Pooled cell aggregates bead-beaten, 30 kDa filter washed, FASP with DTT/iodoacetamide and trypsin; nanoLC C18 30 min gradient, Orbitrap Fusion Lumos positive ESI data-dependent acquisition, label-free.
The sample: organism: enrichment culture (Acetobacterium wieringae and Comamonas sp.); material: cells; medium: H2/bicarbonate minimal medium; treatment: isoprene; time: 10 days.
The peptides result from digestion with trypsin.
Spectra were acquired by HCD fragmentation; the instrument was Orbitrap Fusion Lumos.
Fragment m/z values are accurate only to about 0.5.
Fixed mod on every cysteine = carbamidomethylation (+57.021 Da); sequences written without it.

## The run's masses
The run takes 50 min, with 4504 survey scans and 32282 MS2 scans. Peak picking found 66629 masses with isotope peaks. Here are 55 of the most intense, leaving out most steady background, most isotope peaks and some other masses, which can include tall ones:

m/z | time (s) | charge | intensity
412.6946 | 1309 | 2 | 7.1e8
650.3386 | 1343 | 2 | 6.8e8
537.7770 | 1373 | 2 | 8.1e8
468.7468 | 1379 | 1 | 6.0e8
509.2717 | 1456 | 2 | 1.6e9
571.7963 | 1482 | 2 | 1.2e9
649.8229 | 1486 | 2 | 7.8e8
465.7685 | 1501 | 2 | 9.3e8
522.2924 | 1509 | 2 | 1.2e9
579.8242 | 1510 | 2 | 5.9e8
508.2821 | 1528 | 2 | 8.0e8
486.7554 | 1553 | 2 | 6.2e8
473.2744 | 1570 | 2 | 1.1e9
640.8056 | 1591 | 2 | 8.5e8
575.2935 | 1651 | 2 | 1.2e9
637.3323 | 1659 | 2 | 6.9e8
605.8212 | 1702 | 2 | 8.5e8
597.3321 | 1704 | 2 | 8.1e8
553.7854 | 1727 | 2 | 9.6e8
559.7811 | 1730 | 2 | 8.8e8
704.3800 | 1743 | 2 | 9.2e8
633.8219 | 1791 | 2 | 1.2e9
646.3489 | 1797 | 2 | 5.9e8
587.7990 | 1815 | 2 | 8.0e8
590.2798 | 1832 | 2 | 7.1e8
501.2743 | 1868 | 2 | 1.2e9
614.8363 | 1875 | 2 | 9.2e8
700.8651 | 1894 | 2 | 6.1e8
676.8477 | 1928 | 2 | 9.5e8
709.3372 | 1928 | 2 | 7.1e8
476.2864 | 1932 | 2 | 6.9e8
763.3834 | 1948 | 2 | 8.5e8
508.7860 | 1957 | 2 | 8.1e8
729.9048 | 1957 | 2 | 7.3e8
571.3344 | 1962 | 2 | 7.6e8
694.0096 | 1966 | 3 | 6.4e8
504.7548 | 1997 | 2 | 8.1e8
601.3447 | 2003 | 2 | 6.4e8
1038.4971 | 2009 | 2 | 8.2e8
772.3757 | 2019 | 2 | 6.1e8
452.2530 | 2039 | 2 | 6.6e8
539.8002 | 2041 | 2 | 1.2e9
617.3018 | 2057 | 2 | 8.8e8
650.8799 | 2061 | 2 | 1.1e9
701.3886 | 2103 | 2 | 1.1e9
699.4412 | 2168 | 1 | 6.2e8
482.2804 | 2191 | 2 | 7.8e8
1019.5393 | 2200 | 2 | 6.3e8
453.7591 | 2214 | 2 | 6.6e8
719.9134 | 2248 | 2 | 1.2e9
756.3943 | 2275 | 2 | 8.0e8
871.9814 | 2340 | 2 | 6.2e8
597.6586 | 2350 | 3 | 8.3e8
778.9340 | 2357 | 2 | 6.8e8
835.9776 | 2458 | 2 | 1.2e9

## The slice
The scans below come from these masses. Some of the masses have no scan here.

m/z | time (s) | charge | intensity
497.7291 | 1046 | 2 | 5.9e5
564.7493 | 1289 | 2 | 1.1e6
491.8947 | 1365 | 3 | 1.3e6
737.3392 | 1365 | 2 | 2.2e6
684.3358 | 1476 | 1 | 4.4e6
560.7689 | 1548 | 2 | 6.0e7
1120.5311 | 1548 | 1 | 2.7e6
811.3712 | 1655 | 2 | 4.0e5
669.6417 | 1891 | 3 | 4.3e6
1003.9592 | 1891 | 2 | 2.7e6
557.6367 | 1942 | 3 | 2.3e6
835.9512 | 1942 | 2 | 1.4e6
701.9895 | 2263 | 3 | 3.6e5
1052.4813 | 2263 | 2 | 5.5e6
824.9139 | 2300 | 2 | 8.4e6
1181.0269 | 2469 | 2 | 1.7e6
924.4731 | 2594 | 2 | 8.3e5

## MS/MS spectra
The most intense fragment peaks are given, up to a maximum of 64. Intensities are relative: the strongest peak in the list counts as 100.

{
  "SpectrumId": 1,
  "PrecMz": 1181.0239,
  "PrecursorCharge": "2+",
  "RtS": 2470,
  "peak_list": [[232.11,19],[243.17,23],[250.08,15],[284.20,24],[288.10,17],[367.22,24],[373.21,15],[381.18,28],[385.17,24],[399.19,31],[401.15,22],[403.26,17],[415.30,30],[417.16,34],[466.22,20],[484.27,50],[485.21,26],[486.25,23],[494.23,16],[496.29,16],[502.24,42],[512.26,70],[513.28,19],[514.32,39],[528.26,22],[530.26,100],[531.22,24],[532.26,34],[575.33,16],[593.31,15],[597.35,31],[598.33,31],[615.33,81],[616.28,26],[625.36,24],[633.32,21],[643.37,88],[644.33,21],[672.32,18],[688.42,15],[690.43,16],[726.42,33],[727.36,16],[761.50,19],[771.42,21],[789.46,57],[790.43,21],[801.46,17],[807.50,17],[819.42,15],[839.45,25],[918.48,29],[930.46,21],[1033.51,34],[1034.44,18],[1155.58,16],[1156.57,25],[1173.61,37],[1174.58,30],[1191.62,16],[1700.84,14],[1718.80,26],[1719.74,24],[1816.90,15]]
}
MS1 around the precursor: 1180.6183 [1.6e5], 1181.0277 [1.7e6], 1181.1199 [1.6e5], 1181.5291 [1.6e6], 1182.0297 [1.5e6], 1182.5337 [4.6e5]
Ranked matches:
* LEGDDIPVSTFTGVEDGTFMSGS | 99%
Ion assignments: 530.26 is b5, 643.37 is b6, 615.33 is a6, 512.26 is b5-H2O, 502.24 is a5, 415.30 is b4, 381.18 is y4, 1718.80 is y17, 839.45 is b8, 1156.57 is b11-H2O, 625.36 is b6-H2O, 1719.74 is y17 M+1, 531.22 is b5 M+1, 243.17 is b2, 528.26 is y5, 644.33 is b6 M+1, 930.46 is y9, 513.28 is b5-H2O M+1, 232.11 is y3-H2O, 801.46 is y8, 250.08 is y3, 1700.84 is y17-H2O

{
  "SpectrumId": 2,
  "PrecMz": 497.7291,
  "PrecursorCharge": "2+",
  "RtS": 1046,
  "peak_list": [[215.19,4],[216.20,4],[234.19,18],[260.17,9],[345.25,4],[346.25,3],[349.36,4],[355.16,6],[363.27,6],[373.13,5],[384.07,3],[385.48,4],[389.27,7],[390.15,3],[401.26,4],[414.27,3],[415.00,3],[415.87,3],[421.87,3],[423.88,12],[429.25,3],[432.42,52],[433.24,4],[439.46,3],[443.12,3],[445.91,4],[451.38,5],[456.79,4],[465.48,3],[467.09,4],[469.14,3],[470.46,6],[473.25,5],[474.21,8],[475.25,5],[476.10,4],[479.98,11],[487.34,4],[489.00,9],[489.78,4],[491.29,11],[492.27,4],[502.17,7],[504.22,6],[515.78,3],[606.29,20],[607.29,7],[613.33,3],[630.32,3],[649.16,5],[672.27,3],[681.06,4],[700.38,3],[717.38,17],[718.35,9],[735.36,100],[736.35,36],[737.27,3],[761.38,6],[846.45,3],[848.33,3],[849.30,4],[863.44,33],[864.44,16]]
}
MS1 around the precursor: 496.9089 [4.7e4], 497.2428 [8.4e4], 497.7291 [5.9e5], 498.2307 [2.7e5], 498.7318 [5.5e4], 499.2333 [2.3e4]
Ranked matches:
* MKEDQESK | 99%
Ion assignments: 735.36 is y6, 432.42 is y7²⁺, 736.35 is y6 M+1, 863.44 is y7, 606.29 is y5, 234.19 is y2, 717.38 is y6-H2O, 864.44 is y7 M+1, 491.29 is y4, 489.00 is precursor-H2O²⁺, 260.17 is b2, 474.21 is y4-NH3, 389.27 is b3, 607.29 is y5 M+1, 761.38 is b6, 363.27 is y3, 504.22 is b4, 473.25 is y4-H2O, 345.25 is y3-H2O, 492.27 is y4 M+1, 216.20 is y2-H2O, 846.45 is y7-NH3, 848.33 is b7

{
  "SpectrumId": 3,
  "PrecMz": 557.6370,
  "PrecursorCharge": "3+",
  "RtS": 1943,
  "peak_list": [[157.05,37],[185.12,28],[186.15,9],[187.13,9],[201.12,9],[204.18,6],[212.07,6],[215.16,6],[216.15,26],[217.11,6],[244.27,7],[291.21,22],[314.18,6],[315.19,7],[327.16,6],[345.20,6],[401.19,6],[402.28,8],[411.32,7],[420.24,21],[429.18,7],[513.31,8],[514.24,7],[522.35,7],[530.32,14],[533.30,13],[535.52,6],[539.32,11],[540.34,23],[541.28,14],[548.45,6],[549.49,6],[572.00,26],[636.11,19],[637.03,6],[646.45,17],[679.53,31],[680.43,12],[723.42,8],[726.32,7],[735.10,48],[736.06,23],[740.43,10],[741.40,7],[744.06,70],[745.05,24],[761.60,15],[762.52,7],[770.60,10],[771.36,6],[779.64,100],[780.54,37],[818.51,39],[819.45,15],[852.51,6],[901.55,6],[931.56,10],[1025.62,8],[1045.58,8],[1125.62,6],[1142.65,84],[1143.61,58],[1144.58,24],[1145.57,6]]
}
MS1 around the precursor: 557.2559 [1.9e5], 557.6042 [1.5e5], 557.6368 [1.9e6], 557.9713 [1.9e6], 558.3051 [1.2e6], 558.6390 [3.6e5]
Ranked matches:
* LAESKPNIGDLIESGK | 99%
Ion assignments: 779.64 is y15²⁺, 1142.65 is y11, 744.06 is y14²⁺, 1143.61 is y11 M+1, 818.51 is y8, 157.05 is a2, 679.53 is y13²⁺, 185.12 is b2, 572.00 is y11²⁺, 291.21 is y3, 420.24 is y4, 636.11 is y12²⁺, 646.45 is y6, 819.45 is y8 M+1, 761.60 is y7, 533.30 is y5, 770.60 is y15-H2O²⁺, 931.56 is y9, 740.43 is b7, 201.12 is b4²⁺, 187.13 is y2-NH3, 402.28 is y4-H2O, 513.31 is b10²⁺, 1045.58 is y10, 723.42 is b7-NH3, 1025.62 is b10, 762.52 is y7 M+1, 401.19 is b4, 1125.62 is y11-NH3, 314.18 is b3, 204.18 is y2

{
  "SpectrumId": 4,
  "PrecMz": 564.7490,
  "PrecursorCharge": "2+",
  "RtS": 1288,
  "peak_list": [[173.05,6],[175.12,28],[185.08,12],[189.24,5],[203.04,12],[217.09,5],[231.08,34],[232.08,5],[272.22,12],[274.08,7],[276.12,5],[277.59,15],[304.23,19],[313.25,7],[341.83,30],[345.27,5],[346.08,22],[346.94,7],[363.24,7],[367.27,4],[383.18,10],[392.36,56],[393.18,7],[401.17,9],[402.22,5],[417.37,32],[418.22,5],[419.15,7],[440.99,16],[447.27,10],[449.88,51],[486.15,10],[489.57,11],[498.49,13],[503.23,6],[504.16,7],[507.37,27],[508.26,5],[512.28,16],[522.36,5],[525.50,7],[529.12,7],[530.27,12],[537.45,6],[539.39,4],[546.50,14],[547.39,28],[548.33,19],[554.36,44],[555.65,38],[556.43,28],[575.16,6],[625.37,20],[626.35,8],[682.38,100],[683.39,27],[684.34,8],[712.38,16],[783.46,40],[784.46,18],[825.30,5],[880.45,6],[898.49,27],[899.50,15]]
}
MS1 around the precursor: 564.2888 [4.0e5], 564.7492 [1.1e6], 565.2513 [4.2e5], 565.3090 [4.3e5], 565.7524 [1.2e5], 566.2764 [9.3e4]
Ranked matches:
* DDDTGAHIER | 99%
Ion assignments: 682.38 is y6, 392.36 is y7²⁺, 449.88 is y8²⁺, 554.36 is y4, 783.46 is y7, 555.65 is precursor-H2O²⁺, 231.08 is b2, 417.37 is y3, 341.83 is y6²⁺, 175.12 is y1, 898.49 is y8, 683.39 is y6 M+1, 507.37 is y9²⁺, 346.08 is b3, 625.37 is y5, 304.23 is y2, 784.46 is y7 M+1, 712.38 is b7, 899.50 is y8 M+1, 203.04 is a2, 486.15 is b5-H2O, 447.27 is b4, 626.35 is y5 M+1, 419.15 is a4, 504.16 is b5, 313.25 is y5²⁺, 880.45 is y8-H2O, 575.16 is b6, 418.22 is y3 M+1, 825.30 is b8

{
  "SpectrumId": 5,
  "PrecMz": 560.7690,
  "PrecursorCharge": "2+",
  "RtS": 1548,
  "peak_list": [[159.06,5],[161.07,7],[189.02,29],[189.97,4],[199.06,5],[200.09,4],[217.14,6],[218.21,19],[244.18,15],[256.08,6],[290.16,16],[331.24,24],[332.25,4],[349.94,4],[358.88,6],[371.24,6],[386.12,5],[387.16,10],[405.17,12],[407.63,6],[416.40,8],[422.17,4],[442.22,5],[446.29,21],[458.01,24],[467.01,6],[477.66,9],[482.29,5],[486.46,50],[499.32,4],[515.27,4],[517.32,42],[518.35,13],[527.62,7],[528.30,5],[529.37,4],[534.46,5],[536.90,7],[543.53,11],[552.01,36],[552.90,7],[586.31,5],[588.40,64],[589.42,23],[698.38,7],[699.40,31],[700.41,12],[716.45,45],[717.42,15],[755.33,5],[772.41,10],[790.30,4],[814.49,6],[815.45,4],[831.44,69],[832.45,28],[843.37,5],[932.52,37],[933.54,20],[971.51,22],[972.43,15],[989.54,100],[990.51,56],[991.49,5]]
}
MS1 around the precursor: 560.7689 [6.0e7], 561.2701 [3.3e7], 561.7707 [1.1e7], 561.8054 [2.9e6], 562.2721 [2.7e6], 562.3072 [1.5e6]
Ranked matches:
* MGTDQAADLAK | 99%
Ion assignments: 989.54 is y10, 831.44 is y8, 588.40 is y6, 990.51 is y10 M+1, 486.46 is y10-H2O²⁺, 716.45 is y7, 517.32 is y5, 932.52 is y9, 552.01 is precursor-H2O²⁺, 699.40 is y7-NH3, 189.02 is b2, 832.45 is y8 M+1, 331.24 is y3, 458.01 is y9-H2O²⁺, 589.42 is y6 M+1, 971.51 is y10-H2O, 446.29 is y4, 933.54 is y9 M+1, 218.21 is y2, 290.16 is b3, 717.42 is y7 M+1, 972.43 is y10-H2O M+1, 518.35 is y5 M+1, 700.41 is y7-NH3 M+1, 405.17 is b4, 772.41 is b8-H2O, 387.16 is b4-H2O, 416.40 is y8²⁺, 161.07 is a2, 698.38 is y7-H2O, 358.88 is y7²⁺, 814.49 is y8-NH3, 586.31 is b6-H2O, 499.32 is y5-H2O, 515.27 is b5-H2O, 790.30 is b8

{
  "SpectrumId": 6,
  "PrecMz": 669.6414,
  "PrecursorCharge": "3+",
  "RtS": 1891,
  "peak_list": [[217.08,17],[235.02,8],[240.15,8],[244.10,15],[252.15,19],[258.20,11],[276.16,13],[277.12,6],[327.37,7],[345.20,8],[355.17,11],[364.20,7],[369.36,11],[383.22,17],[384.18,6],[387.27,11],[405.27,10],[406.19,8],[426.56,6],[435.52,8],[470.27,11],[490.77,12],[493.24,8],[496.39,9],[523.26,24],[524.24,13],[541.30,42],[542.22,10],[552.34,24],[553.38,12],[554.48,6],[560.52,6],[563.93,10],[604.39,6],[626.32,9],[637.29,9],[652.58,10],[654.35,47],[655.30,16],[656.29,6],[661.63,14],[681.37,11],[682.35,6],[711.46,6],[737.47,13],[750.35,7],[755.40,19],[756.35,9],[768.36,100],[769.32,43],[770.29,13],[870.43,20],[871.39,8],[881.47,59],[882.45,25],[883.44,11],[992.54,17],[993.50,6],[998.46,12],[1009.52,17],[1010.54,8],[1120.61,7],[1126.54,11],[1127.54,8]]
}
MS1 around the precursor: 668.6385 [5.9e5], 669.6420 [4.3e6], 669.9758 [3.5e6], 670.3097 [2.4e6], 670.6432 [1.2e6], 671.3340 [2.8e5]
Ranked matches:
* NHMSALTDQQISEFEEK | 99%
Ion assignments: 768.36 is y6, 881.47 is y7, 654.35 is b6, 769.32 is y6 M+1, 541.30 is b5, 882.45 is y7 M+1, 523.26 is b5-H2O, 552.34 is y4, 870.43 is b8, 755.40 is b7, 252.15 is b2, 383.22 is b3, 992.54 is y8-NH3, 1009.52 is y8, 655.30 is b6 M+1, 276.16 is y2, 737.47 is b7-H2O, 998.46 is b9, 490.77 is b9-H2O²⁺, 1126.54 is b10, 355.17 is a3, 470.27 is b4, 258.20 is y2-H2O, 681.37 is y5, 387.27 is y3-H2O, 542.22 is b5 M+1, 405.27 is y3, 563.93 is b10²⁺, 496.39 is y8-H2O²⁺, 756.35 is b7 M+1, 637.29 is b6-NH3, 1010.54 is y8 M+1, 1127.54 is b10 M+1, 871.39 is b8 M+1, 1120.61 is y9-NH3, 750.35 is y6-H2O, 560.52 is y9-H2O²⁺, 993.50 is y8-NH3 M+1, 682.35 is y5 M+1, 384.18 is b3 M+1

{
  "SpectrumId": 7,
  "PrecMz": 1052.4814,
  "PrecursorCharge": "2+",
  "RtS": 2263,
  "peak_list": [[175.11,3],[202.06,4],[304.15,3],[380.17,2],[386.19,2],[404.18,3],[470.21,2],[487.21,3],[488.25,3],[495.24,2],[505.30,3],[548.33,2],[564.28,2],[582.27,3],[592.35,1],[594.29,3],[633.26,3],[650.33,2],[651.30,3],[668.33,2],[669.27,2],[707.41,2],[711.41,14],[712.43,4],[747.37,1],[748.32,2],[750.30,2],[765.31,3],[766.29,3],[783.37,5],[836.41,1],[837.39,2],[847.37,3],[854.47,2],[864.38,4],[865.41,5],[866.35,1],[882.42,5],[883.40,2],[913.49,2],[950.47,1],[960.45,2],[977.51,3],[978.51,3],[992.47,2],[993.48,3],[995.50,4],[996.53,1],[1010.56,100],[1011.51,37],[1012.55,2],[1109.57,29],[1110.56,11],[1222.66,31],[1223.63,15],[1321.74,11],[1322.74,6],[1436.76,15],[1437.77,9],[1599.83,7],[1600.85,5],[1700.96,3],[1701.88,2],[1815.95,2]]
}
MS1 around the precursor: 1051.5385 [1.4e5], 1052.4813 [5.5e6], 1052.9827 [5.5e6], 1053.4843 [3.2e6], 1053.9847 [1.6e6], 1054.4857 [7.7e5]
Ranked matches:
* NSSDTYDVLVPSDYMIER | 99%
Ion assignments: 1010.56 is y8, 1011.51 is y8 M+1, 1222.66 is y10, 1109.57 is y9, 1436.76 is y12, 1223.63 is y10 M+1, 711.41 is y5, 1110.56 is y9 M+1, 1321.74 is y11, 1437.77 is y12 M+1, 1599.83 is y13, 1322.74 is y11 M+1, 1600.85 is y13 M+1, 783.37 is b7, 865.41 is b8-NH3, 882.42 is b8, 202.06 is b2, 864.38 is b8-H2O, 712.43 is y5 M+1, 995.50 is b9, 651.30 is b6-NH3, 175.11 is y1, 1700.96 is y14, 978.51 is b9-NH3, 505.30 is b5, 766.29 is b7-NH3, 993.48 is y8-NH3, 304.15 is y2, 487.21 is b5-H2O, 404.18 is b4, 765.31 is b7-H2O, 977.51 is b9-H2O, 1701.88 is y14 M+1, 913.49 is y7, 992.47 is y8-H2O, 386.19 is b4-H2O, 650.33 is b6-H2O, 883.40 is b8 M+1, 548.33 is y4, 668.33 is b6, 866.35 is b8-NH3 M+1, 996.53 is b9 M+1

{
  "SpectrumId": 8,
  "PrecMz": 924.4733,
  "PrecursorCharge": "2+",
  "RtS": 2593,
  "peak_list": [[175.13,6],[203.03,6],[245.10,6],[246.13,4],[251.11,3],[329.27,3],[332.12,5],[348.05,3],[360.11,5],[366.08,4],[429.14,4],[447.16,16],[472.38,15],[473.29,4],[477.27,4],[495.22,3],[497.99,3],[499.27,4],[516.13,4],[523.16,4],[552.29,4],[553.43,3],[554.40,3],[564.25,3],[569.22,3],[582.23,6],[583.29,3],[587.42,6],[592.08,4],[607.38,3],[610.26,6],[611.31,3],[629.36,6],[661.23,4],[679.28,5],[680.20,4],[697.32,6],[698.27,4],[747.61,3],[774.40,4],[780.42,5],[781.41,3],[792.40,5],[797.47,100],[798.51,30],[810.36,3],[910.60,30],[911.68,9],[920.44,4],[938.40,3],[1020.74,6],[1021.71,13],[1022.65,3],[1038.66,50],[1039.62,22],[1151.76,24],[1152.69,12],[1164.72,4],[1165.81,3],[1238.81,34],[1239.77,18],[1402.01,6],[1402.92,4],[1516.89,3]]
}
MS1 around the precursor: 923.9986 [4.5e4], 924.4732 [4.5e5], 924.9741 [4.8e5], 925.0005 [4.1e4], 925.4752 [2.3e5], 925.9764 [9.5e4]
Ranked matches:
* SDEDYSIQIPLDLLAR | 99%
Ion assignments: 797.47 is y7, 1038.66 is y9, 1238.81 is y11, 798.51 is y7 M+1, 910.60 is y8, 1151.76 is y10, 1039.62 is y9 M+1, 1239.77 is y11 M+1, 447.16 is b4, 472.38 is y4, 1021.71 is y9-NH3, 1152.69 is y10 M+1, 911.68 is y8 M+1, 203.03 is b2, 697.32 is b6, 610.26 is b5, 1020.74 is y9-H2O, 582.23 is a5, 587.42 is y5, 792.40 is b7-H2O, 780.42 is y7-NH3, 679.28 is b6-H2O, 332.12 is b3, 920.44 is b8-H2O, 429.14 is b4-H2O, 473.29 is y4 M+1, 810.36 is b7, 781.41 is y7-NH3 M+1, 1516.89 is y13, 938.40 is b8, 1022.65 is y9-NH3 M+1

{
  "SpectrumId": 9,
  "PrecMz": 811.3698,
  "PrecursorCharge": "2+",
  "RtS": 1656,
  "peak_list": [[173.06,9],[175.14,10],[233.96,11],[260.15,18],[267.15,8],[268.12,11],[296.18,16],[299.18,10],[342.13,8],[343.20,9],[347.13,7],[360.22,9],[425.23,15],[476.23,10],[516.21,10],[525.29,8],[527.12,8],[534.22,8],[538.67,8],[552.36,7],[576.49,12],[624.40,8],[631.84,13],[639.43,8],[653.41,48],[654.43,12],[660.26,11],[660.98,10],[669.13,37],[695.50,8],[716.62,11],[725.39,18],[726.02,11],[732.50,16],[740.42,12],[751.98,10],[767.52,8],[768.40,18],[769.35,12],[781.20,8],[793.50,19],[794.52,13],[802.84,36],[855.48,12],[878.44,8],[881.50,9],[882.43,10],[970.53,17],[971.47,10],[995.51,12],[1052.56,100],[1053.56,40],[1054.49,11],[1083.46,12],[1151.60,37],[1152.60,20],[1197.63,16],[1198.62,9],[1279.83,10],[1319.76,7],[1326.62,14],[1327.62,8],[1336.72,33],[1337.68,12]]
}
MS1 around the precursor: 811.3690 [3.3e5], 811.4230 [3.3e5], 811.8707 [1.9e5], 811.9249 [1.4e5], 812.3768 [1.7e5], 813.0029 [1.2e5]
Ranked matches:
* GTHENIDDTYSELK | 99%
Ion assignments: 802.84 is precursor-H2O²⁺, 260.15 is y2, 970.53 is y8, 1197.63 is y10, 296.18 is b3, 732.50 is y12²⁺, 425.23 is b4, 1326.62 is y11, 1083.46 is y9, 740.42 is y6, 855.48 is y7, 268.12 is a3, 882.43 is b8, 971.47 is y8 M+1, 476.23 is y4, 1198.62 is y10 M+1, 1327.62 is y11 M+1, 639.43 is y5, 767.52 is b7, 624.40 is a6

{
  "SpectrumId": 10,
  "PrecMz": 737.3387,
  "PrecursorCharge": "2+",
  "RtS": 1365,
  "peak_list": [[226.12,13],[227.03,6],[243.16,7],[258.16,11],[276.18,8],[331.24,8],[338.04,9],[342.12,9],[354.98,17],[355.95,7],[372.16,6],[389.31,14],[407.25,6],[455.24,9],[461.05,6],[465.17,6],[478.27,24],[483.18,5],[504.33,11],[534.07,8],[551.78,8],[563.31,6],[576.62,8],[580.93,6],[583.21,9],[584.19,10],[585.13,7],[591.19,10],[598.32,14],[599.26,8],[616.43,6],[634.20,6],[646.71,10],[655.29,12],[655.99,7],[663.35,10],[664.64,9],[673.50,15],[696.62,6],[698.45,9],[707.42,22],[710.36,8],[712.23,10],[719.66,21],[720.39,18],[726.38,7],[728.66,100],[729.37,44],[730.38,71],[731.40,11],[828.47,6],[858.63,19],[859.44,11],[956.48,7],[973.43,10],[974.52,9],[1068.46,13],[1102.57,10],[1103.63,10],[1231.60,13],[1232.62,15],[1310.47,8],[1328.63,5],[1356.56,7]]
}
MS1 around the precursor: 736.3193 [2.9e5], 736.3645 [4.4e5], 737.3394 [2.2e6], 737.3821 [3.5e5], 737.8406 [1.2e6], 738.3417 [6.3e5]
Ranked matches:
* QNEEDKPEDLEK | 99%
Ion assignments: 728.66 is precursor-H2O²⁺, 730.38 is y6, 478.27 is y8-H2O²⁺, 858.63 is y7, 673.50 is y11²⁺, 598.32 is b5-H2O, 389.31 is y3, 1231.60 is y10, 226.12 is b2-NH3, 1068.46 is b9-NH3, 258.16 is y2-H2O, 731.40 is y6 M+1, 504.33 is y4, 859.44 is y7 M+1, 1102.57 is y9, 973.43 is y8, 276.18 is y2, 551.78 is y9²⁺, 726.38 is b6-H2O, 956.48 is y8-NH3, 243.16 is b2, 372.16 is b3, 483.18 is b4-H2O, 1328.63 is y11-NH3

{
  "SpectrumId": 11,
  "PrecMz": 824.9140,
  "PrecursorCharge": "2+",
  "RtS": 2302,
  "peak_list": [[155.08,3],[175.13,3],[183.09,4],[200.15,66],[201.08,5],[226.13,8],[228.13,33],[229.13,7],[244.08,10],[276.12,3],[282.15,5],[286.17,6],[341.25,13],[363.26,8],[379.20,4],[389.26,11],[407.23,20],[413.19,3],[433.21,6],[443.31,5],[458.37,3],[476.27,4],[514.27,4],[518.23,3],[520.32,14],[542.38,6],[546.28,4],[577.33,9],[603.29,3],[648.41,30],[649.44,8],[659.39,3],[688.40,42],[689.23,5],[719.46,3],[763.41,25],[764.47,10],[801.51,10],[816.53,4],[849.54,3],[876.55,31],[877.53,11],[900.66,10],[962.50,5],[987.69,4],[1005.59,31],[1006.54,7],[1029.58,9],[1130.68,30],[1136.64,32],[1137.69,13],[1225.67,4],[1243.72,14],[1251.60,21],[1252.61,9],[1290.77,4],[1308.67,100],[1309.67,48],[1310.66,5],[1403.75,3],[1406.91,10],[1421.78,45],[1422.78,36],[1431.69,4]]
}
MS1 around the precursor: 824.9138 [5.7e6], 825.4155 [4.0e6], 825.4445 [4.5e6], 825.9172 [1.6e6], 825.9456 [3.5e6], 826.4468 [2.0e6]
Ranked matches:
* NIIGDMELDATLTSR | 99%
Ion assignments: 1308.67 is y12, 200.15 is a2, 1309.67 is y12 M+1, 1421.78 is y13, 1422.78 is y13 M+1, 228.13 is b2, 1136.64 is y10, 1005.59 is y9, 876.55 is y8, 648.41 is y6, 763.41 is y7, 1251.60 is y11, 341.25 is b3, 1137.69 is y10 M+1, 877.53 is y8 M+1, 764.47 is y7 M+1, 577.33 is y5, 1252.61 is y11 M+1, 649.44 is y6 M+1, 363.26 is y3, 1006.54 is y9 M+1, 476.27 is y4, 1290.77 is y12-H2O, 987.69 is y9-H2O, 458.37 is y4-H2O, 1403.75 is y13-H2O, 175.13 is y1

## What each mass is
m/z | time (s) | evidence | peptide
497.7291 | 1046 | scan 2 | MKEDQESK
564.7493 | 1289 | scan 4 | DDDTGAHIER
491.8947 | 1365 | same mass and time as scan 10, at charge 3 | QNEEDKPEDLEK
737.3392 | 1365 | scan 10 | QNEEDKPEDLEK
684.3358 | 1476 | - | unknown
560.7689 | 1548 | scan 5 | MGTDQAADLAK
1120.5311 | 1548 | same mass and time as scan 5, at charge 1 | MGTDQAADLAK
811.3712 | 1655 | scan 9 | GTHENIDDTYSELK
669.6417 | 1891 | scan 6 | NHMSALTDQQISEFEEK
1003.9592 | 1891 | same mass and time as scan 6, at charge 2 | NHMSALTDQQISEFEEK
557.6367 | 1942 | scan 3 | LAESKPNIGDLIESGK
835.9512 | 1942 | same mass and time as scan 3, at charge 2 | LAESKPNIGDLIESGK
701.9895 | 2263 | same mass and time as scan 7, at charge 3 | NSSDTYDVLVPSDYMIER
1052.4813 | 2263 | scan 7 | NSSDTYDVLVPSDYMIER
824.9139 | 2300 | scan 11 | NIIGDMELDATLTSR
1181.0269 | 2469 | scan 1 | LEGDDIPVSTFTGVEDGTFMSGS
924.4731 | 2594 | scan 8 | SDEDYSIQIPLDLLAR